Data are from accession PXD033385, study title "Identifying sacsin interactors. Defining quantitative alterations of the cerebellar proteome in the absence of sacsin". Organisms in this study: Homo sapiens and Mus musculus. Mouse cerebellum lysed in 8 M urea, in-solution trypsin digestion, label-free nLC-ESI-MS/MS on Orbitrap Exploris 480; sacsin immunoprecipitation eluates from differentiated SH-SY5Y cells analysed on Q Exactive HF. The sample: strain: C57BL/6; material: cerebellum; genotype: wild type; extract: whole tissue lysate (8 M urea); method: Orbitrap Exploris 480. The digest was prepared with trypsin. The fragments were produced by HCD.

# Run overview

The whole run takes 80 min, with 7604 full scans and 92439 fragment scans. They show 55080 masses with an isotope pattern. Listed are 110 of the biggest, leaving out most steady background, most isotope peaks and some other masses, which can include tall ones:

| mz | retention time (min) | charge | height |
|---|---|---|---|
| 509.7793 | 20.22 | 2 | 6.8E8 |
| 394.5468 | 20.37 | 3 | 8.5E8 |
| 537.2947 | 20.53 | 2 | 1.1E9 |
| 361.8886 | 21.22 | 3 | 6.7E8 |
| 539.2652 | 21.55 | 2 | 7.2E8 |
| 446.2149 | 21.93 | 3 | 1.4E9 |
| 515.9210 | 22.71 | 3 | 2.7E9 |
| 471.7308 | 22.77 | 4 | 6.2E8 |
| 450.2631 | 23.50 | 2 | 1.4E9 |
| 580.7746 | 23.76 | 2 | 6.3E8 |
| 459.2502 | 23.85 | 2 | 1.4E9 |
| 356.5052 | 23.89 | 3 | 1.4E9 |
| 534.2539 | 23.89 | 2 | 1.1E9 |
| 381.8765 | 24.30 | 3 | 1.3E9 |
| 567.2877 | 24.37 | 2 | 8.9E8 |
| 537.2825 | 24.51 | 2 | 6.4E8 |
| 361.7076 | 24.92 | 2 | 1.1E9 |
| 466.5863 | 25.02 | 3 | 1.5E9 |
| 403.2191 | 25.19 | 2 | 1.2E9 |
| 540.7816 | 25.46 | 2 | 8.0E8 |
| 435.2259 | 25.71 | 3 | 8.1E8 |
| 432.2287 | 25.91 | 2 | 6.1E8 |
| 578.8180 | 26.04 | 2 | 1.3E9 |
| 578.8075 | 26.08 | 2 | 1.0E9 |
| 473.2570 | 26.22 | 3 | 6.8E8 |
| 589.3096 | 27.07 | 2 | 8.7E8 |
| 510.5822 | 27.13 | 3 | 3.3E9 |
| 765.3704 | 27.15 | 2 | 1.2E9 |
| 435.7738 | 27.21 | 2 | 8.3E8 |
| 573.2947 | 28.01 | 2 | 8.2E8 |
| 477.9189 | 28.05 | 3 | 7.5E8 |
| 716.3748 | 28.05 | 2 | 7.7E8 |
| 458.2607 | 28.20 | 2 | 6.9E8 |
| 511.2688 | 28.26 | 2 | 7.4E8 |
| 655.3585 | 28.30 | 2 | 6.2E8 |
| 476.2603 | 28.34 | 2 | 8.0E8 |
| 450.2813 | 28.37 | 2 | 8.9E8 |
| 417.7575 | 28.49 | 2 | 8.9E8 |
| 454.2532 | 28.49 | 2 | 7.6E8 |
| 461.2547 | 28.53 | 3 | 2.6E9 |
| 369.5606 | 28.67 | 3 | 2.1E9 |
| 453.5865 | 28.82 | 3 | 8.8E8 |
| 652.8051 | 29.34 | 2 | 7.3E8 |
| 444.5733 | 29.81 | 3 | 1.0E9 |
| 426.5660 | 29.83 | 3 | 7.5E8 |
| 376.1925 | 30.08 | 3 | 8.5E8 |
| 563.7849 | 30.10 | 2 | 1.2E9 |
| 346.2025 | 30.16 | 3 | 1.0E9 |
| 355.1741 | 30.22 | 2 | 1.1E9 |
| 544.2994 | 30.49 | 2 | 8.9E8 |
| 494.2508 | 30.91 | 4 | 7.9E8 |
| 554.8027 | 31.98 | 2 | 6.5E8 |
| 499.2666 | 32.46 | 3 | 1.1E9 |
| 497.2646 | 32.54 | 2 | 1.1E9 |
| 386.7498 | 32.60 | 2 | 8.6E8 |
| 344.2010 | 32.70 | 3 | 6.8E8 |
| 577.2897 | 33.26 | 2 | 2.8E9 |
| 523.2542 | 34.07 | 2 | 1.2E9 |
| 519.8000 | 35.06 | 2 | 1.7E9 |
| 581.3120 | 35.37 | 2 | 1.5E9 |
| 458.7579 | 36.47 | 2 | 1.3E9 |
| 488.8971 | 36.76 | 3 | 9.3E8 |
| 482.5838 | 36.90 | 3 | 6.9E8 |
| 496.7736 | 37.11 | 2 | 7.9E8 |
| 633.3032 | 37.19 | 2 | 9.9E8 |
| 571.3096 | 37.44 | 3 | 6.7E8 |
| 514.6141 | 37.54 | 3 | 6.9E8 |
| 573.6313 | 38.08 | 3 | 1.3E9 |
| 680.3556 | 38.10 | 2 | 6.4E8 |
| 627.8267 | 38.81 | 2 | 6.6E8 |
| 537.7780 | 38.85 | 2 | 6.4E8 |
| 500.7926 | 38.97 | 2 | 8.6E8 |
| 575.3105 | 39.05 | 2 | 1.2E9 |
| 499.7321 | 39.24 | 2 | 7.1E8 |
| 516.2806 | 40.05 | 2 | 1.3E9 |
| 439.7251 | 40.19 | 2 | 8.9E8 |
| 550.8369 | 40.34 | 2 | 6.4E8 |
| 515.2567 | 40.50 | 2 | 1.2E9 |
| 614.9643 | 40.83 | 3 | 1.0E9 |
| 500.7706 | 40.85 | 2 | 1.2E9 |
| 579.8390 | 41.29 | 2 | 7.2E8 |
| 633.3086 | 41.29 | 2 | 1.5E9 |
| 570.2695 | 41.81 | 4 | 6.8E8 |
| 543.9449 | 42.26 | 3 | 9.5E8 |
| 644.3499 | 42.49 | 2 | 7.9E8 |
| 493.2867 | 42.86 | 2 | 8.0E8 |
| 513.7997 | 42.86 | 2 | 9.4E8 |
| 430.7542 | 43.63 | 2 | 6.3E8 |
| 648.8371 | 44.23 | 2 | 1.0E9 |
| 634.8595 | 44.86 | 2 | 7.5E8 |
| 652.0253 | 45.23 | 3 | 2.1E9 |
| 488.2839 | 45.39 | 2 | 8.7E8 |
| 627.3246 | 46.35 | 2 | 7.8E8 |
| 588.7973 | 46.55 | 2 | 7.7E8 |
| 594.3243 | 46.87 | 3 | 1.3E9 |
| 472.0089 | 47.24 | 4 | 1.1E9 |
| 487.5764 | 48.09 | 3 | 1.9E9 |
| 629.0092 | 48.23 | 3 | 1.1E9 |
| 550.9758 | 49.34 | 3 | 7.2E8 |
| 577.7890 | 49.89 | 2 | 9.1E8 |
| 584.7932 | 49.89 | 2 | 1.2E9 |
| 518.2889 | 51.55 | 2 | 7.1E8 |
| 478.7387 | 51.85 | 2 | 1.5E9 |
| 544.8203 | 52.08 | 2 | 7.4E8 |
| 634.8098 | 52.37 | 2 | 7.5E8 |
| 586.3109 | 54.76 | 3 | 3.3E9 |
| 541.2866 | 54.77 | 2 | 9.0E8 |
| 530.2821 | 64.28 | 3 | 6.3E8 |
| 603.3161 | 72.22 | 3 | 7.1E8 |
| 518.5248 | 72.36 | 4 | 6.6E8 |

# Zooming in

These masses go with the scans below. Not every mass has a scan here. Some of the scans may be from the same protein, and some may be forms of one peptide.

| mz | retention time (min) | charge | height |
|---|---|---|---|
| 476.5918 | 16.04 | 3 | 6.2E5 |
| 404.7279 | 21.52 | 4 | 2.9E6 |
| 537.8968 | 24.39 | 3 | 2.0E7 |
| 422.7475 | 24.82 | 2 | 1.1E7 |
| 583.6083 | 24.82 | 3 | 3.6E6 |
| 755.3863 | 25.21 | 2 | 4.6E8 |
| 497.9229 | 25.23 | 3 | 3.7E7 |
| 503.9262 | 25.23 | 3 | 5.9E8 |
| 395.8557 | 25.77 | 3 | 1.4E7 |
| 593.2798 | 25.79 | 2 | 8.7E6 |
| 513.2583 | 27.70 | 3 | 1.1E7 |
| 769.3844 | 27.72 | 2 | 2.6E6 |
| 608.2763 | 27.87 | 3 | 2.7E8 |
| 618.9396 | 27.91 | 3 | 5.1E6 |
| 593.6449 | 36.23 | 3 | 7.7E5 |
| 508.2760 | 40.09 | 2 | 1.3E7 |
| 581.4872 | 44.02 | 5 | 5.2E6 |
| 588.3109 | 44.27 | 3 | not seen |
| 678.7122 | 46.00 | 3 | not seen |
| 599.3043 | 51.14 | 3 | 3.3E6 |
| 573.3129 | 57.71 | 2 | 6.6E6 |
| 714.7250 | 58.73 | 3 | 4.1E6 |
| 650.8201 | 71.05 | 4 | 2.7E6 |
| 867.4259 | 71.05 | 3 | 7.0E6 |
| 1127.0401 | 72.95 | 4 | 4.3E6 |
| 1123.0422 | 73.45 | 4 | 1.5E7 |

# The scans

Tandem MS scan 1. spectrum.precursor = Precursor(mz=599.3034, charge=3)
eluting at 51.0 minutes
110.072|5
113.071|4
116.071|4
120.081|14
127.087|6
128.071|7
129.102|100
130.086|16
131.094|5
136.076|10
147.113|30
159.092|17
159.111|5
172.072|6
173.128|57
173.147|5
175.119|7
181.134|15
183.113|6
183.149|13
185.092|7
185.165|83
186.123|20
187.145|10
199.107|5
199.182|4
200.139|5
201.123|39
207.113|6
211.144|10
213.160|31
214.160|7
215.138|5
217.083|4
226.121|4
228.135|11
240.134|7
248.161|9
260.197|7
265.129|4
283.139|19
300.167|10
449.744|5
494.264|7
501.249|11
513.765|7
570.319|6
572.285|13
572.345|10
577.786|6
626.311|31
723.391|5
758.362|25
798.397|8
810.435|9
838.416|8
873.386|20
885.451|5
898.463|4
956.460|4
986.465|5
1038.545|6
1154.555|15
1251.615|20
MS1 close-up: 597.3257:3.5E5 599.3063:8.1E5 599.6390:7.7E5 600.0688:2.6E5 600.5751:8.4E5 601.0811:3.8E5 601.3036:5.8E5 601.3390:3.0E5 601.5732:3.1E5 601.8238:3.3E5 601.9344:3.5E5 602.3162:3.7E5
Match: SLSEKPPAIDWAYYR - secure
Protein: ATP synthase peripheral stalk subunit d, mitochondrial (Atp5pd, Q9DCX2)
Matched peaks: 175.119 y1 +R, 501.249 y3 +YY, 572.285 y4 +A, 758.362 y5 +W, 873.386 y6 +D, 986.465 y7 +I, 1154.555 y9 +PA, 577.786 y9 2+, 1251.615 y10 +P, 626.311 y10 2+, 798.397 y13 2+ +SEK, 201.123 b2 +SL, 810.435 b8, 1038.545 b10 +ID, 183.113 b2-H2O, 173.128 a2, 494.264 internal PPAID, 136.076 imm(Y), 159.092 imm(W)

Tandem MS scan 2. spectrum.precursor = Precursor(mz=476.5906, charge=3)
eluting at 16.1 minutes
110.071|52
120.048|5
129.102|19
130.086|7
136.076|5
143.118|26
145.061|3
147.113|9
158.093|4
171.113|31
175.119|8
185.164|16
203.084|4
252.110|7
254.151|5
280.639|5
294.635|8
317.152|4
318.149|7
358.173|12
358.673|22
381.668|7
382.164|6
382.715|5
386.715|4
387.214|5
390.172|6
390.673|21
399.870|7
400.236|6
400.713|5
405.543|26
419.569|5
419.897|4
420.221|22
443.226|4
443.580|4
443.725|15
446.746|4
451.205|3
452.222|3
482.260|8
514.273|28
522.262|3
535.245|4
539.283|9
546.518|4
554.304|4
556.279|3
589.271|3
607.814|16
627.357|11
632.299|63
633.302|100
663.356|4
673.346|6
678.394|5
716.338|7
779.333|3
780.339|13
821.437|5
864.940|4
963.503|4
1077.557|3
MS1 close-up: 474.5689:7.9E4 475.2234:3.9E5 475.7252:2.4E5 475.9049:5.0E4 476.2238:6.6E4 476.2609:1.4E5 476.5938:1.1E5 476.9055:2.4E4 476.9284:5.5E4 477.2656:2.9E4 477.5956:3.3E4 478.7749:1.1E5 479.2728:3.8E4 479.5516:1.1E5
Match: LVHNAAGHLNGPAR via the M+1 peak - probable
Protein: WD repeat and FYVE domain-containing protein 3 (Wdfy3, Q6VNB8)
Matched peaks: 175.119 y1 +R, 400.236 y4 +GPA, 514.273 y5 +N, 627.357 y6 +L, 382.715 y7 2+ +H, 821.437 y8 +G, 446.746 y9 2+ +A, 963.503 y10 +A, 482.260 y10 2+, 1077.557 y11 +N, 539.283 y11 2+, 607.814 y12 2+ +H, 405.543 y12 3+, 663.356 b7, 400.713 b8 2+ +H, 158.093 y1-NH3, 185.164 a2, 110.071 imm(H)

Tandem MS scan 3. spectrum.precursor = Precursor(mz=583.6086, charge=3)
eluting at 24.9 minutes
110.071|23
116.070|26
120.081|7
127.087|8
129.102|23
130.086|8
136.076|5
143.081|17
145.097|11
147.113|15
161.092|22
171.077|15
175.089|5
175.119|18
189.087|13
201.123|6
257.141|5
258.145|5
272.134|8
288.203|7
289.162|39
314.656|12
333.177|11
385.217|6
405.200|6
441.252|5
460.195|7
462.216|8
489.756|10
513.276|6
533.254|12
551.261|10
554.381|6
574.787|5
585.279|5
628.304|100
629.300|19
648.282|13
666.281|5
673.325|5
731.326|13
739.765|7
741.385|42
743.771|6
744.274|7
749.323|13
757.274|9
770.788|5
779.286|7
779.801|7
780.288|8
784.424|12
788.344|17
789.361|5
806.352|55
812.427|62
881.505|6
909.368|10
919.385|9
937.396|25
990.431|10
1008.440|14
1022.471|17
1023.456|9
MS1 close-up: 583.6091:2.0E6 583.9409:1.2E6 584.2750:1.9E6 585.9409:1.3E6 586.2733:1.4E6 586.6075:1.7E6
Match: RVEQDLAMGTDAEGEK - secure
Protein: Syntaxin-binding protein 1 (Stxbp1, O08599)
Matched peaks: 147.113 y1 +K, 333.177 y3 +GE, 462.216 y4 +E, 533.254 y5 +A, 648.282 y6 +D, 749.323 y7 +T, 806.352 y8 +G, 937.396 y9 +M, 1008.440 y10 +A, 385.217 b3 +RVE, 513.276 b4 +Q, 257.141 b4 2+, 628.304 b5 +D, 314.656 b5 2+, 741.385 b6 +L, 812.427 b7 +A, 551.261 b10 2+ +MGT, 129.102 y1-H2O, 130.086 y1-NH3, 258.145 y2-H2O, 731.326 y7-H2O, 788.344 y8-H2O, 919.385 y9-H2O, 460.195 y9-H2O 2+, 990.431 y10-H2O, 120.081 b2-NH3 2+, 784.424 a7

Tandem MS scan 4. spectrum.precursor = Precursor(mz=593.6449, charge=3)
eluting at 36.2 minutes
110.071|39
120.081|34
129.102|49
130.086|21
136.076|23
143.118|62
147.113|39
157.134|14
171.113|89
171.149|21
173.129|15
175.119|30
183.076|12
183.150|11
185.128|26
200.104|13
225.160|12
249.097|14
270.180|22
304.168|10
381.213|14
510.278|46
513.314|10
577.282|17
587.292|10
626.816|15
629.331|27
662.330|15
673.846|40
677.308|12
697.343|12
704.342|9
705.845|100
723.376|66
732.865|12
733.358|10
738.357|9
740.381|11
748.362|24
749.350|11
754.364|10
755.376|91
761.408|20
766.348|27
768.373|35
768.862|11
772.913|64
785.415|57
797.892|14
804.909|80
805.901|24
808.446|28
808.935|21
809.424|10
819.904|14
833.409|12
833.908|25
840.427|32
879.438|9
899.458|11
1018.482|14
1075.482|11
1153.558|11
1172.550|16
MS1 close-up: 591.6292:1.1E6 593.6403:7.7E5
Match: VAVVSSRFEGM[+15.9949]SPLQR - probable
Protein: BolA-like protein 1 (Bola1, Q9D8S9)
Matched peaks: 175.119 y1 +R, 513.314 y4 +PLQ, 662.330 y11 2+, 705.845 y12 2+ +S, 755.376 y13 2+ +V, 804.909 y14 2+ +V, 840.427 y15 2+ +A, 171.113 b2 +VA, 270.180 b3 +V, 673.846 y12-CH4SO 2+, 723.376 y13-CH4SO 2+, 772.913 y14-CH4SO 2+, 143.118 a2, 120.081 imm(F)

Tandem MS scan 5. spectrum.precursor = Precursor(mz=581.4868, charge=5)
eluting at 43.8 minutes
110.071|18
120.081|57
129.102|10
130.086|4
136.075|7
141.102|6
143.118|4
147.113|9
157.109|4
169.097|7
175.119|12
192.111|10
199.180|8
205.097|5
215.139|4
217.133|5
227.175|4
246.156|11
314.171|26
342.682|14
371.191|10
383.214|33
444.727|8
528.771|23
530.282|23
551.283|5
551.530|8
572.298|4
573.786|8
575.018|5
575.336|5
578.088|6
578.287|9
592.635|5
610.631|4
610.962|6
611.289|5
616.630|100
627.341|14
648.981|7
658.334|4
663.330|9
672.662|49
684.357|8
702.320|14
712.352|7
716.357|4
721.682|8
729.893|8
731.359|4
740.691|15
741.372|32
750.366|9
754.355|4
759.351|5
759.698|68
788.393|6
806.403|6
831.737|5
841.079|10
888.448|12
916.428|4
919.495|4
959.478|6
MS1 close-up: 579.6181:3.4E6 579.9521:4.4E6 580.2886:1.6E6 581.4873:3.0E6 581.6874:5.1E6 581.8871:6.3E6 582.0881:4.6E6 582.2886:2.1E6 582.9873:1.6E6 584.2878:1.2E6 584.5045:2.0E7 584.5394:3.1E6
Match: RPEGFDGLGYRGGVRDDPAFGGPFHAR - secure
Protein: Mitochondrial outer membrane protein SLC25A46 (Slc25a46, Q9CQS4)
Matched peaks: 175.119 y1 +R, 246.156 y2 +A, 383.214 y3 +H, 192.111 y3 2+, 530.282 y4 +F, 627.341 y5 +P, 314.171 y5 2+, 684.357 y6 +G, 342.682 y6 2+, 741.372 y7 +G, 371.191 y7 2+, 888.448 y8 +F, 444.727 y8 2+, 959.478 y9 +A, 528.771 y10 2+ +P, 702.320 b6, 731.359 b14 2+, 578.287 b16 3+ +RD, 616.630 b17 3+ +D, 648.981 b18 3+ +P, 672.662 b19 3+ +A, 721.682 b20 3+ +F, 740.691 b21 3+ +G, 759.698 b22 3+ +G, 841.079 b24 3+ +PF, 157.109 y1-H2O, 141.102 internal PA-CO, 169.097 internal PA, 205.097 internal GF, 110.071 imm(H), 120.081 imm(F), 136.075 imm(Y)

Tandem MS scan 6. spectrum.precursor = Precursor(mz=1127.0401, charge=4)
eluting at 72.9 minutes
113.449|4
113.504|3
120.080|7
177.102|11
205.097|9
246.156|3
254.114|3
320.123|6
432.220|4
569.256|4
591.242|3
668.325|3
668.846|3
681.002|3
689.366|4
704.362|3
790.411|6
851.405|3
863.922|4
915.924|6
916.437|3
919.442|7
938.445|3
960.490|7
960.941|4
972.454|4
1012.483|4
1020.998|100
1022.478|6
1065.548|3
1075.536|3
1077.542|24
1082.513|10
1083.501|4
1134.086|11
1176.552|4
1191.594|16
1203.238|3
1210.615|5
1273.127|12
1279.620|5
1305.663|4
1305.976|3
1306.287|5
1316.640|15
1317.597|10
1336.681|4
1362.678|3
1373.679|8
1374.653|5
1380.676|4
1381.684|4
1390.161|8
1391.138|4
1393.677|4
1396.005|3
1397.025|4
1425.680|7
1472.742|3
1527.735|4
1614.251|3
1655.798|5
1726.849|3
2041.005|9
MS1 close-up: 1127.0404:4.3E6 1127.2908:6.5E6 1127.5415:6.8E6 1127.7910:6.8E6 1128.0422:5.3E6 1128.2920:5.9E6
Match: GFDPSSPVLHELTFQAM[+15.9949]SYDLLPIENDVYKYETSGIGEAR - secure
Protein: Syntaxin-binding protein 1 (Stxbp1, O08599)
Matched peaks: 246.156 y2 +AR, 432.220 y4 +GE, 689.366 y7 +SGI, 790.411 y8 +T, 919.442 y9 +E, 1082.513 y10 +Y, 1210.615 y11 +K, 1373.679 y12 +Y, 1472.742 y13 +V, 851.405 y15 2+ +ND, 915.924 y16 2+ +E, 972.454 y17 2+ +I, 2041.005 y18 +P, 1020.998 y18 2+, 681.002 y18 3+, 1077.542 y19 2+ +L, 1134.086 y20 2+ +L, 1191.594 y21 2+ +D, 1273.127 y22 2+ +Y, 1316.640 y23 2+ +S, 1390.161 y24 2+ +M[+15.9949], 1425.680 y25 2+ +A, 1305.663 y34 3+, 1396.005 y37 3+ +PSS, 205.097 b2 +GF, 320.123 b3 +D, 591.242 b6 +PSS, 1279.620 b12, 1380.676 b13 +T, 1527.735 b14 +F, 1655.798 b15 +Q, 1726.849 b16 +A, 863.922 b16 2+, 1176.552 b21 2+, 1012.483 y18-NH3 2+, 1362.678 b13-H2O, 1393.677 b25-H2O 2+, 177.102 a2, 569.256 internal PIEND, 668.325 internal PIENDV, 120.080 imm(F), 1381.684 b13 isotope

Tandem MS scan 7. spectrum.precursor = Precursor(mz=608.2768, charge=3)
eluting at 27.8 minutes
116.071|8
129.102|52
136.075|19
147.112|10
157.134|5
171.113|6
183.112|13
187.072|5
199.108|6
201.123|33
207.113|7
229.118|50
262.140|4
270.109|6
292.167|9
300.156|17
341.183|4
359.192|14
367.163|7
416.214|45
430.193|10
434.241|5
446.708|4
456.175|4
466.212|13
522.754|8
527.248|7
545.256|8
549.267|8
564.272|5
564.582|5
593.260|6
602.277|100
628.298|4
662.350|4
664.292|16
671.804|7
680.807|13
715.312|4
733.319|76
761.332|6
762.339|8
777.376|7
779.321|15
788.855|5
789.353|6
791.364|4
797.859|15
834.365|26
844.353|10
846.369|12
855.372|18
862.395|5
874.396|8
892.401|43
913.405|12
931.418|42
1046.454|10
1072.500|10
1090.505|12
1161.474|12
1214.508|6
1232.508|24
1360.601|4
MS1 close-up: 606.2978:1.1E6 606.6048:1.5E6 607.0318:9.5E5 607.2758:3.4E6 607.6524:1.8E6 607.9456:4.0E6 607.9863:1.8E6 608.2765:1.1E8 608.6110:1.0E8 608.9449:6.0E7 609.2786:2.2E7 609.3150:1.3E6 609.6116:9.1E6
Match: LDAYKADDPTMGEGPDK - secure
Protein: Syntaxin-binding protein 1 (Stxbp1, O08599)
Matched peaks: 147.112 y1 +K, 262.140 y2 +D, 359.192 y3 +P, 416.214 y4 +G, 545.256 y5 +E, 602.277 y6 +G, 733.319 y7 +M, 367.163 y7 2+, 834.365 y8 +T, 931.418 y9 +P, 466.212 y9 2+, 1046.454 y10 +D, 1161.474 y11 +D, 1232.508 y12 +A, 1360.601 y13 +K, 680.807 y13 2+, 762.339 y14 2+ +Y, 797.859 y15 2+ +A, 855.372 y16 2+ +D, 229.118 b2 +LD, 300.156 b3 +A, 662.350 b6 +YKA, 777.376 b7 +D, 892.401 b8 +D, 446.708 b8 2+, 1090.505 b10 +PT, 129.102 y1-H2O, 341.183 y3-H2O, 527.248 y5-H2O, 715.312 y7-H2O, 913.405 y9-H2O, 1214.508 y12-H2O, 671.804 y13-H2O 2+, 788.855 y15-H2O 2+, 846.369 y16-H2O 2+, 874.396 b8-H2O, 1072.500 b10-H2O, 201.123 a2, 171.113 internal PT-CO, 187.072 internal DA, 199.108 internal PT, 270.109 internal GPD, 292.167 internal YK, 430.193 internal KADD, 434.241 internal AYKA, 136.075 imm(Y), 789.353 y15-H2O 2+ isotope

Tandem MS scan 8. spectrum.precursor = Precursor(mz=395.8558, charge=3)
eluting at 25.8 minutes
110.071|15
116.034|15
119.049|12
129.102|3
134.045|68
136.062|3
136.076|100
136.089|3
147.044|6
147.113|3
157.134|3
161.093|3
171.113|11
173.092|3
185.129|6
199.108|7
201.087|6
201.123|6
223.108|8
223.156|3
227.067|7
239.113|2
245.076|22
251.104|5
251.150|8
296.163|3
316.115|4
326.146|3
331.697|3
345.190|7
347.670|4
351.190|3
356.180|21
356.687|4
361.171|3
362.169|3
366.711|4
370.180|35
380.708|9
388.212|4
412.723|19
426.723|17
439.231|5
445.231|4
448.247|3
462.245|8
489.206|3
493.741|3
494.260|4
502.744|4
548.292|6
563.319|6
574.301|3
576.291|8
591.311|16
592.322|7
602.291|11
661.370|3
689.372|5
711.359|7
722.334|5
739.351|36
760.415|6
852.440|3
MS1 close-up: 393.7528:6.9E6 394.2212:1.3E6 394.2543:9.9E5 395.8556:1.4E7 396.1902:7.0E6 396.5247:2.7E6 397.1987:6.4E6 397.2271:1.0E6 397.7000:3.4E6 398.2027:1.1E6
Match: YSTHLHLAED - secure
Protein: Syntaxin-binding protein 1 (Stxbp1, O08599)
Matched peaks: 134.045 y1 +D, 251.104 b2 +YS, 489.206 b4 +TH, 602.291 b5 +L, 739.351 b6 +H, 370.180 b6 2+, 852.440 b7 +L, 426.723 b7 2+, 462.245 b8 2+ +A, 116.034 y1-H2O, 245.076 y2-H2O, 316.115 y3-H2O, 502.744 y9-H2O 2+, 361.171 b6-H2O 2+, 223.108 a2, 574.301 a5, 711.359 a6, 157.134 internal LA-CO, 173.092 internal AE-CO, 185.129 internal LA, 201.087 internal AE, 223.156 internal HL-CO, 239.113 internal TH, 251.150 internal HL, 326.146 internal STH, 388.212 internal HLH, 439.231 internal STHL, 110.071 imm(H), 136.076 imm(Y)

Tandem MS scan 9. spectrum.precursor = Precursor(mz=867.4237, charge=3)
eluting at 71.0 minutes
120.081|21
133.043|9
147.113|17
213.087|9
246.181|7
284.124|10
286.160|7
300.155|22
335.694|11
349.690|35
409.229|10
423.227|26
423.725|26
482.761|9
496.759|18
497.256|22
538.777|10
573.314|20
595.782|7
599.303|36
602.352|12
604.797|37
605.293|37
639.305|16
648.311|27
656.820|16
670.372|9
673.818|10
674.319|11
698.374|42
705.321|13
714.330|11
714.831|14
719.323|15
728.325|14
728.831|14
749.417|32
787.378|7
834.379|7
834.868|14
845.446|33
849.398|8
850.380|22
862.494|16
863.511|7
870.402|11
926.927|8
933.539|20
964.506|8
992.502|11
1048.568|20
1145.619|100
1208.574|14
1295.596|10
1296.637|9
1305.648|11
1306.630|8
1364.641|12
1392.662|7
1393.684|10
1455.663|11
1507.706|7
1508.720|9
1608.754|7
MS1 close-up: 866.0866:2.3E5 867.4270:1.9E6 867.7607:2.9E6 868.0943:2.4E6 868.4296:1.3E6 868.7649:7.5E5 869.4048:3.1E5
Match: YRAAHVFFTDSC[+57.0215]PDALFNELVK - secure
Protein: Syntaxin-binding protein 1 (Stxbp1, O08599)
Matched peaks: 147.113 y1 +K, 246.181 y2 +V, 602.352 y5 +NEL, 749.417 y6 +F, 862.494 y7 +L, 933.539 y8 +A, 1048.568 y9 +D, 1145.619 y10 +P, 573.314 y10 2+, 1305.648 y11 +C[+57.0215], 1392.662 y12 +S, 1507.706 y13 +D, 1608.754 y14 +T, 599.303 b5, 300.155 b5 2+, 698.374 b6 +V, 349.690 b6 2+, 845.446 b7 +F, 423.227 b7 2+, 992.502 b8 +F, 496.759 b8 2+, 1208.574 b10 +TD, 604.797 b10 2+, 1295.596 b11 +S, 648.311 b11 2+, 1455.663 b12 +C[+57.0215], 728.325 b12 2+, 834.379 b14 2+ +PD, 538.777 b9-NH3 2+, 595.782 b10-H2O 2+, 639.305 b11-H2O 2+, 719.323 b12-H2O 2+, 213.087 internal PD, 284.124 internal PDA, 120.081 imm(F), 133.043 imm(C(cam)), 423.725 b7 2+ isotope, 497.256 b8 2+ isotope, 605.293 b10 2+ isotope, 728.831 b12 2+ isotope, 1508.720 y13 isotope

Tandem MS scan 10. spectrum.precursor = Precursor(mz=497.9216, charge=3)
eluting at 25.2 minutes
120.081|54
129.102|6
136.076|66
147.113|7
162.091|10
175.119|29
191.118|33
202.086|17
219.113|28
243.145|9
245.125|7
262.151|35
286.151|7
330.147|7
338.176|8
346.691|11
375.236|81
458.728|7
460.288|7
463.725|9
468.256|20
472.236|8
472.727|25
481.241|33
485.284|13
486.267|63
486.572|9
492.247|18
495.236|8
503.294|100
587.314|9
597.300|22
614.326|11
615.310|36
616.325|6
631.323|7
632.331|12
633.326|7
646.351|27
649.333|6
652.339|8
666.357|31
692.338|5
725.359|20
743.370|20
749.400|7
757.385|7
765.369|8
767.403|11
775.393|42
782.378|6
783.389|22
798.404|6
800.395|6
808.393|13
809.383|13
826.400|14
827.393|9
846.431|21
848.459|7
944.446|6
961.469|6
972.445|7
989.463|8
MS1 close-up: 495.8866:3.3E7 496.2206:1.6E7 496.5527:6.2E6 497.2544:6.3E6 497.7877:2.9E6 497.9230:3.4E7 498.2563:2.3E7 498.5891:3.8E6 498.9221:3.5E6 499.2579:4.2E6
Match: ERISEQT[-18.0106]YQLSR - probable
Protein: Syntaxin-binding protein 1 (Stxbp1, O08599)
Matched peaks: 175.119 y1 +R, 262.151 y2 +S, 375.236 y3 +L, 503.294 y4 +Q, 666.357 y5 +Y, 749.400 y6 +T[-18.0106], 286.151 b2 +ER, 486.267 b4 +IS, 615.310 b5 +E, 743.370 b6 +Q, 826.400 b7 +T[-18.0106], 989.463 b8 +Y, 495.236 b8 2+, 245.125 y2-NH3, 485.284 y4-H2O, 243.145 y4-H2O 2+, 649.333 y5-NH3, 191.118 b3-H2O 2+, 468.256 b4-H2O, 597.300 b5-H2O, 725.359 b6-H2O, 808.393 b7-H2O, 809.383 b7-NH3, 972.445 b8-NH3, 587.314 a5, 961.469 a8, 492.247 parent-NH3 3+, 136.076 imm(Y)

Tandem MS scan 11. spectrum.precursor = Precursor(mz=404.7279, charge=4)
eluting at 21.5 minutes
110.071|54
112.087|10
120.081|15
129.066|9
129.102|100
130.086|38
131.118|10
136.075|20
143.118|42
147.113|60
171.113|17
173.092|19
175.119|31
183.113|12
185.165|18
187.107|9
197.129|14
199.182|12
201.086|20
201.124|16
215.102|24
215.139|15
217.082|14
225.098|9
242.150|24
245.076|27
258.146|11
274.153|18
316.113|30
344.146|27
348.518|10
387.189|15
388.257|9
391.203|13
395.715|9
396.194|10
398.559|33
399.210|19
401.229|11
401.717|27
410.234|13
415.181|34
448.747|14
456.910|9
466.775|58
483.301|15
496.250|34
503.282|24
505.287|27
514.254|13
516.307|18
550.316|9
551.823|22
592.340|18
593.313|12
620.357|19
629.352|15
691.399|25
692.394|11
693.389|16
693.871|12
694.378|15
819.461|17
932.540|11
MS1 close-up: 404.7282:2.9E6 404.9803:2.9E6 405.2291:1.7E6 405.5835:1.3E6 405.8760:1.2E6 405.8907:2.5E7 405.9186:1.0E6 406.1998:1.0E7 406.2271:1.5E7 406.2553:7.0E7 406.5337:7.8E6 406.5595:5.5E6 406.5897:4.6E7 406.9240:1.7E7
Match: VDEAVAVLQAHHAKK - secure
Protein: Polyadenylate-binding protein 4 (PABPC4, Q13310, Homo sapiens)
Matched peaks: 147.113 y1 +K, 483.301 y4 +HAK, 620.357 y5 +H, 691.399 y6 +A, 819.461 y7 +Q, 410.234 y7 2+, 932.540 y8 +L, 466.775 y8 2+, 516.307 y9 2+ +V, 551.823 y10 2+ +A, 215.102 b2 +VD, 344.146 b3 +E, 415.181 b4 +A, 514.254 b5 +V, 129.102 y1-H2O, 130.086 y1-NH3, 401.717 y7-NH3 2+, 692.394 y13-H2O 2+, 187.107 a2, 387.189 a4, 242.150 internal AVA, 316.113 internal DEA, 110.071 imm(H)

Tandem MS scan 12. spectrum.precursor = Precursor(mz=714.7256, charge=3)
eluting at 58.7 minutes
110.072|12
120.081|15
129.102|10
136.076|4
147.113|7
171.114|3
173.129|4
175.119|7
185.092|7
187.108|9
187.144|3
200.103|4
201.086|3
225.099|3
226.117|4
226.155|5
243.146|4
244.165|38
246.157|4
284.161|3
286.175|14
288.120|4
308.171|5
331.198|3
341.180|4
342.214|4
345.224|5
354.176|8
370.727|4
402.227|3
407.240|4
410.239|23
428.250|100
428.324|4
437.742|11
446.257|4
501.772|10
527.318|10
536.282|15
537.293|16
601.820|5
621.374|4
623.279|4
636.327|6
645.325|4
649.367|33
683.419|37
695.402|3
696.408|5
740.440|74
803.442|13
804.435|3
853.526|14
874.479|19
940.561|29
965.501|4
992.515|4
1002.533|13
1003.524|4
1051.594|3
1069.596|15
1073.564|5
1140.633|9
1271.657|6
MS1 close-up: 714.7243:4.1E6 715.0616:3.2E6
Match: GIHVEIPGAQAESLGPLQVAR - secure
Protein: Electron transfer flavoprotein subunit beta (Etfb, Q9DCW4)
Matched peaks: 175.119 y1 +R, 246.157 y2 +A, 345.224 y3 +V, 683.419 y6 +PLQ, 342.214 y6 2+, 740.440 y7 +G, 370.727 y7 2+, 853.526 y8 +L, 940.561 y9 +S, 1069.596 y10 +E, 1140.633 y11 +A, 171.114 b2 +GI, 308.171 b3 +H, 407.240 b4 +V, 536.282 b5 +E, 649.367 b6 +I, 803.442 b8 +PG, 402.227 b8 2+, 874.479 b9 +A, 437.742 b9 2+, 1002.533 b10 +Q, 501.772 b10 2+, 1073.564 b11 +A, 537.293 b11 2+, 601.820 b12 2+ +E, 645.325 b13 2+ +S, 1051.594 y10-H2O, 636.327 b13-H2O 2+, 621.374 a6, 200.103 internal AQ, 201.086 internal AE, 226.117 internal PGA, 288.120 internal AES, 354.176 internal PGAQ, 110.072 imm(H)

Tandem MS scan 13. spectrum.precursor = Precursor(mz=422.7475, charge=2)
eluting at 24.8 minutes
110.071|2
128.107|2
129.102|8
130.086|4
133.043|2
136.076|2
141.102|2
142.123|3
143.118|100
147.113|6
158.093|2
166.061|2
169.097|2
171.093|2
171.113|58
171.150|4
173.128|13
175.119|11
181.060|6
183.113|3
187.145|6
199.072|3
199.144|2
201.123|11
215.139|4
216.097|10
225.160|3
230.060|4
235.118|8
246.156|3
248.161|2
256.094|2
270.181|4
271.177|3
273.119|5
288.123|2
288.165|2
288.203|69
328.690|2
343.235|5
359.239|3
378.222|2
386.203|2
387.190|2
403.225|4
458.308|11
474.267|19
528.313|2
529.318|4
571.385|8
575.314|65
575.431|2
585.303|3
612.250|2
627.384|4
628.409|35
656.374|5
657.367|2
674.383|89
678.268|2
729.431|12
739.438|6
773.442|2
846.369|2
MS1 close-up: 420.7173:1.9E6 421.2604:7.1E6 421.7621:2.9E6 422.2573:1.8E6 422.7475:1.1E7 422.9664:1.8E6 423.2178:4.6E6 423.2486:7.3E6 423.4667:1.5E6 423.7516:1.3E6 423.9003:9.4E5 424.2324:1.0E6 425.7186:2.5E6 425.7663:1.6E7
Match: AVVTADLR - secure
Protein: Electron transfer flavoprotein subunit beta (Etfb, Q9DCW4)
Matched peaks: 175.119 y1 +R, 288.203 y2 +L, 403.225 y3 +D, 474.267 y4 +A, 575.314 y5 +T, 674.383 y6 +V, 171.113 b2 +AV, 270.181 b3 +V, 158.093 y1-NH3, 271.177 y2-NH3, 386.203 y3-NH3, 656.374 y6-H2O, 328.690 y6-H2O 2+, 378.222 y7-H2O 2+, 143.118 a2, 171.150 internal VV-CO, 173.128 internal VT-CO, 183.113 internal VT-H2O, 199.144 internal VV, 201.123 internal VT

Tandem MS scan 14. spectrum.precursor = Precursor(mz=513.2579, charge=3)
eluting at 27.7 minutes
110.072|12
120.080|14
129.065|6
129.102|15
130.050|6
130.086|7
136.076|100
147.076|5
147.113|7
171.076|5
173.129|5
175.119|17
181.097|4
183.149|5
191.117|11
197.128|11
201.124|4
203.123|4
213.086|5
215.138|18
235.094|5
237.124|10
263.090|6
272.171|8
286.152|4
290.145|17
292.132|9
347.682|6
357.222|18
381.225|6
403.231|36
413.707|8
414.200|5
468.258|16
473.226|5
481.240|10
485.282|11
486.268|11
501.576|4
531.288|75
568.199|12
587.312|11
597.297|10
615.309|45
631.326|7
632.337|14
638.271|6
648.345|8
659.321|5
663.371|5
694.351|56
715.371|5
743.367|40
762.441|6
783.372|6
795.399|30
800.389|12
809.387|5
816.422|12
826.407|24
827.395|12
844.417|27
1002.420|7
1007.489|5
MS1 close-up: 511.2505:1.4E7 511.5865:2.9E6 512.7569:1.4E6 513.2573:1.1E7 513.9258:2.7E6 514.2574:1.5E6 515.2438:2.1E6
Relative to scan 10, this peptide measures about 46.01 Da heavier. Shared peaks include scan 10's b2, b4, b5, b6 and y1. Moved by the same mass: that scan's y6 to 795.399.
Match: ERISEQTYQLS[+27.9949]R - probable
Protein: Syntaxin-binding protein 1 (Stxbp1, O08599)
Matched peaks: 175.119 y1 +R, 290.145 y2 +S[+27.9949], 403.231 y3 +L, 531.288 y4 +Q, 694.351 y5 +Y, 347.682 y5 2+, 795.399 y6 +T, 286.152 b2 +ER, 486.268 b4 +IS, 615.309 b5 +E, 743.367 b6 +Q, 844.417 b7 +T, 1007.489 b8 +Y, 381.225 b3-H2O, 191.117 b3-H2O 2+, 468.258 b4-H2O, 597.297 b5-H2O, 826.407 b7-H2O, 827.395 b7-NH3, 413.707 b7-H2O 2+, 414.200 b7-NH3 2+, 587.312 a5, 715.371 a6, 816.422 a7, 173.129 internal IS-CO, 201.124 internal IS, 292.132 internal YQ, 357.222 internal RIS, 136.076 imm(Y)

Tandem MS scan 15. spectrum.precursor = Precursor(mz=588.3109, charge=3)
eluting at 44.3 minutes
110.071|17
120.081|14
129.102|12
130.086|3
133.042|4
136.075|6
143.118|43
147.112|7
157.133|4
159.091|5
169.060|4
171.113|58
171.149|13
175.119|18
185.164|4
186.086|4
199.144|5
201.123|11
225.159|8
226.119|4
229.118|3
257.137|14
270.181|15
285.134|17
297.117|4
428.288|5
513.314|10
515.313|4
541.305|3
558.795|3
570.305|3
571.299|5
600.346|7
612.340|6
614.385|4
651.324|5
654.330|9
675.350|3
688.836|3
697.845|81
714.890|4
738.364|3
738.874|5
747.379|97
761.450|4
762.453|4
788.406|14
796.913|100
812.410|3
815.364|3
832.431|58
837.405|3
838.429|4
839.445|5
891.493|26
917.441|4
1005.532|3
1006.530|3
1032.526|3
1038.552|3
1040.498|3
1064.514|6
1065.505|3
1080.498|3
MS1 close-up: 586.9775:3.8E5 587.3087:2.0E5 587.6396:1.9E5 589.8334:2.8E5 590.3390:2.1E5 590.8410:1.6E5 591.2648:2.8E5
Compared with scan 4, the neutral mass is about 16.00 Da lighter. Shared peaks include scan 4's b2, b3, y1 and y4. Shifted by that mass, divided by the ion's charge: that scan's y11 2+ to 654.330, y12 2+ to 697.845, y13 2+ to 747.379, y14 2+ to 796.913, y15 2+ to 832.431.
Match: VAVVSSRFEGMSPLQR - secure
Protein: BolA-like protein 1 (Bola1, Q9D8S9)
Matched peaks: 175.119 y1 +R, 513.314 y4 +PLQ, 600.346 y5 +S, 788.406 y7 +GM, 917.441 y8 +E, 1064.514 y9 +F, 654.330 y11 2+ +SR, 697.845 y12 2+ +S, 747.379 y13 2+ +V, 796.913 y14 2+ +V, 832.431 y15 2+ +A, 171.113 b2 +VA, 270.181 b3 +V, 688.836 y12-H2O 2+, 143.118 a2, 171.149 internal VV-CO, 199.144 internal VV, 120.081 imm(F)

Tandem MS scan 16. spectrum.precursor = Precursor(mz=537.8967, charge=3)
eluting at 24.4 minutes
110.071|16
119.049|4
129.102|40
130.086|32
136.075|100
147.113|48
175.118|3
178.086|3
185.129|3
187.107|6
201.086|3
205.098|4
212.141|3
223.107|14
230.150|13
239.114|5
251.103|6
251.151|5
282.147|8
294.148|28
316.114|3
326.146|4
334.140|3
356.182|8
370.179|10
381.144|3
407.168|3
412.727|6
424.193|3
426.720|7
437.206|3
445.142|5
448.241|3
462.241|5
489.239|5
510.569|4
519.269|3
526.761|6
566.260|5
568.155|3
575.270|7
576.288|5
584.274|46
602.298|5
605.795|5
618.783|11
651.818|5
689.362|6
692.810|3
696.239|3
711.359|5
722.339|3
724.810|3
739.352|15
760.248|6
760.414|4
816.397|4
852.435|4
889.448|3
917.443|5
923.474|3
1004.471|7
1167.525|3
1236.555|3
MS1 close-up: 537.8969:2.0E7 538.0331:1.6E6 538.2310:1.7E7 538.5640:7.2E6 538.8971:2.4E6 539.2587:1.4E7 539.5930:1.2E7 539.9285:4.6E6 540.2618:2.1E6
Against scan 8, this peptide measures about 426.12 Da heavier. Shared peaks include scan 8's b2, b5, b6, b6 2+, b7, b7 2+ and b8 2+.
Match: YSTHLHLAEDC[+47.9847]M[+15.9949]K - probable
Protein: Syntaxin-binding protein 1 (Stxbp1, O08599)
Matched peaks: 147.113 y1 +K, 294.148 y2 +M[+15.9949], 445.142 y3 +C[+47.9847], 760.248 y6 +AED, 724.810 y12 2+, 251.103 b2 +YS, 602.298 b5 +THL, 739.352 b6 +H, 370.179 b6 2+, 852.435 b7 +L, 426.720 b7 2+, 923.474 b8 +A, 462.241 b8 2+, 526.761 b9 2+ +E, 584.274 b10 2+ +D, 129.102 y1-H2O, 130.086 y1-NH3, 230.150 y2-CH4SO, 381.144 y3-CH4SO, 692.810 y12-CH4SO 2+, 334.140 b3-H2O, 575.270 b10-H2O 2+, 223.107 a2, 711.359 a6, 185.129 internal LA, 201.086 internal AE, 239.114 internal TH, 251.151 internal HL, 316.114 internal AED, 326.146 internal STH, 110.071 imm(H), 136.075 imm(Y)

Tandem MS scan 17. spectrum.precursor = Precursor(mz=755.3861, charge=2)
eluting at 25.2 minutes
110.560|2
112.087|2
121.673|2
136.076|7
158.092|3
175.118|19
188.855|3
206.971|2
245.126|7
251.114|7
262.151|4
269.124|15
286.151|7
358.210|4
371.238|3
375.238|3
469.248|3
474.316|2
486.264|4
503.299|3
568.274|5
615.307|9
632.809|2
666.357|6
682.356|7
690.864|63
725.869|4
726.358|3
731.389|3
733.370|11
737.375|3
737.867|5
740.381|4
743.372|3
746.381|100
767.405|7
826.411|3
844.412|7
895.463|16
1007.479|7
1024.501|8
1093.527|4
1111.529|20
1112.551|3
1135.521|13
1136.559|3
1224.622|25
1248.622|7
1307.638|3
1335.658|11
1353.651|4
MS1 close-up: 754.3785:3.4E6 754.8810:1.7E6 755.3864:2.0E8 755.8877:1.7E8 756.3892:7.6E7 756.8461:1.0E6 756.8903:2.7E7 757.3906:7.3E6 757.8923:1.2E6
Compared with scan 10, the neutral mass is about 18.01 Da heavier. The peaks in common include scan 10's b4, b5, b6, y1, y2, y3, y4 and y5. Moved by the same mass: scan 10's b7 to 844.412, b8 to 1007.479, y6 to 767.405.
Match: ERISEQTYQLSR - secure
Protein: Syntaxin-binding protein 1 (Stxbp1, O08599)
Matched peaks: 175.118 y1 +R, 262.151 y2 +S, 375.238 y3 +L, 503.299 y4 +Q, 666.357 y5 +Y, 767.405 y6 +T, 895.463 y7 +Q, 1024.501 y8 +E, 1111.529 y9 +S, 1224.622 y10 +I, 690.864 y11 2+ +R, 286.151 b2 +ER, 486.264 b4 +IS, 615.307 b5 +E, 743.372 b6 +Q, 844.412 b7 +T, 1007.479 b8 +Y, 1135.521 b9 +Q, 568.274 b9 2+, 1248.622 b10 +L, 1335.658 b11 +S, 158.092 y1-NH3, 245.126 y2-NH3, 358.210 y3-NH3, 1093.527 y9-H2O, 682.356 y11-NH3 2+, 269.124 b2-NH3, 469.248 b4-NH3, 826.411 b7-H2O, 371.238 a3, 746.381 parent-H2O 2+, 112.087 imm(R-NH3), 136.076 imm(Y)

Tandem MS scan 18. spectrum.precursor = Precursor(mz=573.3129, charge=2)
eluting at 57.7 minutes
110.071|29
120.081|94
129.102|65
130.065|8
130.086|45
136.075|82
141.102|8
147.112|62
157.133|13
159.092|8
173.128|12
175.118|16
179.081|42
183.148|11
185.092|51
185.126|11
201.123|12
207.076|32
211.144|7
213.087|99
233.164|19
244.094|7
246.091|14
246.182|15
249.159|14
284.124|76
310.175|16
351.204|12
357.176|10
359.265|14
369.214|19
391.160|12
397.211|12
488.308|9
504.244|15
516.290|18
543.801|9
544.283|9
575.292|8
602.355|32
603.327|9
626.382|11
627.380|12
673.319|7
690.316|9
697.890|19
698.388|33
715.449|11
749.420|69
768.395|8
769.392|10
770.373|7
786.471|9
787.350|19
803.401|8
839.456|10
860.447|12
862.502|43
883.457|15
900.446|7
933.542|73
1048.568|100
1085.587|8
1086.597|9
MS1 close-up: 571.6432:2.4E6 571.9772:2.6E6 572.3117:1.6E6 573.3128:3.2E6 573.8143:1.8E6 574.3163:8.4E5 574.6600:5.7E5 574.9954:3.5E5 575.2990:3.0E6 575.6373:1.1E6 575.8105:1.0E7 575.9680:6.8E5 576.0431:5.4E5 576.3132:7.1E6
Compared with scan 9, the neutral mass is about 1454.64 Da lighter. Shared peaks include that scan's y1, y2, y5, y6, y7, y8 and y9.
Match: PDALFNELVK - secure
Protein: Syntaxin-binding protein 1 (Stxbp1, O08599)
Matched peaks: 147.112 y1 +K, 246.182 y2 +V, 359.265 y3 +L, 488.308 y4 +E, 602.355 y5 +N, 749.420 y6 +F, 862.502 y7 +L, 933.542 y8 +A, 1048.568 y9 +D, 213.087 b2 +PD, 284.124 b3 +A, 397.211 b4 +L, 900.446 b8, 129.102 y1-H2O, 130.086 y1-NH3, 185.092 a2, 369.214 a4, 244.094 internal NE, 357.176 internal NEL, 391.160 internal FNE, 504.244 internal LFNE, 120.081 imm(F)

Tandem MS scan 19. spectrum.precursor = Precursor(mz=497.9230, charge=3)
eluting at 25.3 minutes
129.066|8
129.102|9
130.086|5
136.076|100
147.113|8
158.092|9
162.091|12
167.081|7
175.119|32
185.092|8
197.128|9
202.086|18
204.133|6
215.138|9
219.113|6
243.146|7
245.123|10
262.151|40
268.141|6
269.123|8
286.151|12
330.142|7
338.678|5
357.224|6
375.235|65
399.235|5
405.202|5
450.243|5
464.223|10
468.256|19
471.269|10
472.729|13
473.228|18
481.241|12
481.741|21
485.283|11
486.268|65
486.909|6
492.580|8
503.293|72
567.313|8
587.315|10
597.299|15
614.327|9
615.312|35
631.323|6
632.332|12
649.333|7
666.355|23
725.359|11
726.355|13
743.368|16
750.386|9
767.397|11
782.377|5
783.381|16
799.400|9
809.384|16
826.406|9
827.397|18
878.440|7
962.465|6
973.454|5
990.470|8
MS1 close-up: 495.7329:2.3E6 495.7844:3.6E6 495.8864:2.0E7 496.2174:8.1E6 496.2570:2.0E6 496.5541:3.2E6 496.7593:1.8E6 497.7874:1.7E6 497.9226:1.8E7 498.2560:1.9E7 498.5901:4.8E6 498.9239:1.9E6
Match: unassigned

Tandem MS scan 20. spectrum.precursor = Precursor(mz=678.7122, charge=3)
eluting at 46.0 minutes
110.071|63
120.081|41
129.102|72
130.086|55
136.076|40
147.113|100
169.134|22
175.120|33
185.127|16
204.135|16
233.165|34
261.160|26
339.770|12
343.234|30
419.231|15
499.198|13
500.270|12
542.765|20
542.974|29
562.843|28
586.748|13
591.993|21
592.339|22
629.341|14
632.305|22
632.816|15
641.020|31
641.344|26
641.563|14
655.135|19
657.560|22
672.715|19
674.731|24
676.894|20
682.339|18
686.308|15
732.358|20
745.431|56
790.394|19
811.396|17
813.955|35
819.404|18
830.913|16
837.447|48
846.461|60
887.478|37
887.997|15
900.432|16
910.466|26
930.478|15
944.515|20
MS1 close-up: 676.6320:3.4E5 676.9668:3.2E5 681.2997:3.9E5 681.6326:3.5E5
Match: IFFHHLDNLRPSLTPVK - probable
Protein: WD repeat and FYVE domain-containing protein 3 (Wdfy3, Q6VNB8)
Matched peaks: 147.113 y1 +K, 343.234 y3 +PV, 562.843 y10 2+, 676.894 y12 2+ +LD, 745.431 y13 2+ +H, 813.955 y14 2+ +H, 542.974 y14 3+, 887.478 y15 2+ +F, 591.993 y15 3+, 641.020 y16 3+ +F, 261.160 b2 +IF, 682.339 b5 +FHH, 910.466 b7 +LD, 846.461 b14 2+, 944.515 b16 2+ +PV, 129.102 y1-H2O, 130.086 y1-NH3, 837.447 b14-H2O 2+, 233.165 a2, 672.715 parent-H2O 3+, 110.071 imm(H), 120.081 imm(F)

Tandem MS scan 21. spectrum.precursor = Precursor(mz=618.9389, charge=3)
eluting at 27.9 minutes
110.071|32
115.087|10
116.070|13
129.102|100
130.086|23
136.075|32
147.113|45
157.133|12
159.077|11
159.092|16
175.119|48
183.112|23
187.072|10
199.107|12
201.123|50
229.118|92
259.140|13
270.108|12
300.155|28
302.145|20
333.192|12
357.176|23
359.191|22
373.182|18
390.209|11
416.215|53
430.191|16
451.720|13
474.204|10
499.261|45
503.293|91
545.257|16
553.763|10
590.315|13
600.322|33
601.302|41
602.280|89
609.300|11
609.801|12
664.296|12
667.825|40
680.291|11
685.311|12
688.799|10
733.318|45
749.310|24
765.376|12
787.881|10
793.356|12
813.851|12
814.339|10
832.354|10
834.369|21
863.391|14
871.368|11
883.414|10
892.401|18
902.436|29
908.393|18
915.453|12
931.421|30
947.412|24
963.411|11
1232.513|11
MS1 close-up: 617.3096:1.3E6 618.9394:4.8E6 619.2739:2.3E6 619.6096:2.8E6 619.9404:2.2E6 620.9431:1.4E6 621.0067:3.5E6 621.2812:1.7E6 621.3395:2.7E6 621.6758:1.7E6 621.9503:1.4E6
Match: no reliable match

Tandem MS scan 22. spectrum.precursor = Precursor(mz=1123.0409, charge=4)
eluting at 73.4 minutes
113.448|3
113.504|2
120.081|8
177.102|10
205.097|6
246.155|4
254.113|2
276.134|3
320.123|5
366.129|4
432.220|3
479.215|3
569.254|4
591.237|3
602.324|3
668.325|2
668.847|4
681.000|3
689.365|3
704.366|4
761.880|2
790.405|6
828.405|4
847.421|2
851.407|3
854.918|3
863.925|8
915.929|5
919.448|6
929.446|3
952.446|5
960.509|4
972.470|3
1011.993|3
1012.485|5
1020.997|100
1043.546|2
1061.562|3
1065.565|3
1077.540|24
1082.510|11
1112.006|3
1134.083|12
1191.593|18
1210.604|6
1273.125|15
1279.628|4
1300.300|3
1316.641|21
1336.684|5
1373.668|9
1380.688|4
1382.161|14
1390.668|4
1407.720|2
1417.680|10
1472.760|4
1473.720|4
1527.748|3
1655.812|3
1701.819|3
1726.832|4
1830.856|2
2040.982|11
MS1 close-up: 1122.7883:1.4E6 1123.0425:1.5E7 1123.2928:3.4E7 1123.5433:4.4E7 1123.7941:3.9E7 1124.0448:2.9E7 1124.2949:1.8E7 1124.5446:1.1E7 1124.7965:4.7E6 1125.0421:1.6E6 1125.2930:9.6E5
Against scan 6, this peptide measures about 16.00 Da lighter. Shared peaks include that scan's y18, y18 2+, y18 3+, y19 2+, y20 2+, y21 2+, y22 2+ and y23 2+. Moved by the same mass, divided by the ion's charge: scan 6's y24 2+ to 1382.161, y25 2+ to 1417.680.
Match: GFDPSSPVLHELTFQAMSYDLLPIENDVYKYETSGIGEAR - secure
Protein: Syntaxin-binding protein 1 (Stxbp1, O08599)
Matched peaks: 246.155 y2 +AR, 432.220 y4 +GE, 602.324 y6 +GI, 790.405 y8 +TS, 919.448 y9 +E, 1082.510 y10 +Y, 1210.604 y11 +K, 1373.668 y12 +Y, 1701.819 y15 +NDV, 851.407 y15 2+, 1830.856 y16 +E, 915.929 y16 2+, 972.470 y17 2+ +I, 2040.982 y18 +P, 1020.997 y18 2+, 681.000 y18 3+, 1077.540 y19 2+ +L, 1134.083 y20 2+ +L, 1191.593 y21 2+ +D, 1273.125 y22 2+ +Y, 1316.641 y23 2+ +S, 1382.161 y24 2+ +M, 1417.680 y25 2+ +A, 1300.300 y34 3+, 205.097 b2 +GF, 320.123 b3 +D, 591.237 b6 +PSS, 1279.628 b12, 1380.688 b13 +T, 1527.748 b14 +F, 1655.812 b15 +Q, 828.405 b15 2+, 1726.832 b16 +A, 863.925 b16 2+, 929.446 b17 2+ +M, 1112.006 b20 2+ +SYD, 1011.993 y18-H2O 2+, 1012.485 y18-NH3 2+, 854.918 b16-H2O 2+, 177.102 a2, 276.134 internal FQ, 366.129 internal SYD, 479.215 internal SYDL, 569.254 internal PIEND, 668.325 internal PIENDV, 120.081 imm(F)

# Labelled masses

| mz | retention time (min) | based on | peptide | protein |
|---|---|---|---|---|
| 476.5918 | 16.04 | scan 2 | LVHNAAGHLNGPAR via the M+1 peak | Wdfy3 |
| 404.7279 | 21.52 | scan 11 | VDEAVAVLQAHHAKK | PABPC4 |
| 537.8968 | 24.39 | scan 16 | YSTHLHLAEDC[+47.9847]M[+15.9949]K | Stxbp1 |
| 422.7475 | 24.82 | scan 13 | AVVTADLR | Etfb |
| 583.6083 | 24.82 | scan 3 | RVEQDLAMGTDAEGEK | Stxbp1 |
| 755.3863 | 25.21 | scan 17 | ERISEQTYQLSR | Stxbp1 |
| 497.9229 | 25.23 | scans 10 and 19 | ERISEQT[-18.0106]YQLSR | Stxbp1 |
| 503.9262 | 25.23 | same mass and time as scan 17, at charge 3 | ERISEQTYQLSR | Stxbp1 |
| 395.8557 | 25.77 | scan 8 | YSTHLHLAED | Stxbp1 |
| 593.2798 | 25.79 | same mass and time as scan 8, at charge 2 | YSTHLHLAED | Stxbp1 |
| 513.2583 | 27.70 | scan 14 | ERISEQTYQLS[+27.9949]R | Stxbp1 |
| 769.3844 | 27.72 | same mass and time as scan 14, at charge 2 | ERISEQTYQLS[+27.9949]R | Stxbp1 |
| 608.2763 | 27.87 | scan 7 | LDAYKADDPTMGEGPDK | Stxbp1 |
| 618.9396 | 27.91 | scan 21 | not assigned | - |
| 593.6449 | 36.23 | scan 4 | VAVVSSRFEGM[+15.9949]SPLQR | Bola1 |
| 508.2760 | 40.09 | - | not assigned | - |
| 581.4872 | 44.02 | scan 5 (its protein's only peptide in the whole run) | RPEGFDGLGYRGGVRDDPAFGGPFHAR | Slc25a46 (rests on one peptide) |
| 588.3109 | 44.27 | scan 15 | VAVVSSRFEGMSPLQR | Bola1 |
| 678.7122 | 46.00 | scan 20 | IFFHHLDNLRPSLTPVK | Wdfy3 |
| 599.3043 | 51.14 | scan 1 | SLSEKPPAIDWAYYR | Atp5pd |
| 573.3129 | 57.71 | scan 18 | PDALFNELVK | Stxbp1 |
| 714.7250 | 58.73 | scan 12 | GIHVEIPGAQAESLGPLQVAR | Etfb |
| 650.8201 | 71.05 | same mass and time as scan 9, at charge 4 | YRAAHVFFTDSC[+57.0215]PDALFNELVK | Stxbp1 |
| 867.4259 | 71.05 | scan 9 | YRAAHVFFTDSC[+57.0215]PDALFNELVK | Stxbp1 |
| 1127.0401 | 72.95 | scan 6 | GFDPSSPVLHELTFQAM[+15.9949]SYDLLPIENDVYKYETSGIGEAR | Stxbp1 |
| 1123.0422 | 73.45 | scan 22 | GFDPSSPVLHELTFQAMSYDLLPIENDVYKYETSGIGEAR | Stxbp1 |

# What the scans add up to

- Scans 2 and 20: 2 peptides of WD repeat and FYVE domain-containing protein 3 (Wdfy3, Q6VNB8). These scans cover residues 1368-1381 and 2982-2998 of its 3508 residues.
- Scans 3, 6, 7, 8, 9, 10, 14, 16, 17, 18 and 22: 8 peptides of Syntaxin-binding protein 1 (Stxbp1, O08599). These scans cover residues 99-120, 209-225, 236-275, 344-356, 367-382 and 466-477 of its 594 residues.
- Scans 12 and 13: 2 peptides of Electron transfer flavoprotein subunit beta (Etfb, Q9DCW4). These scans cover residues 86-106 and 179-186 of its 255 residues.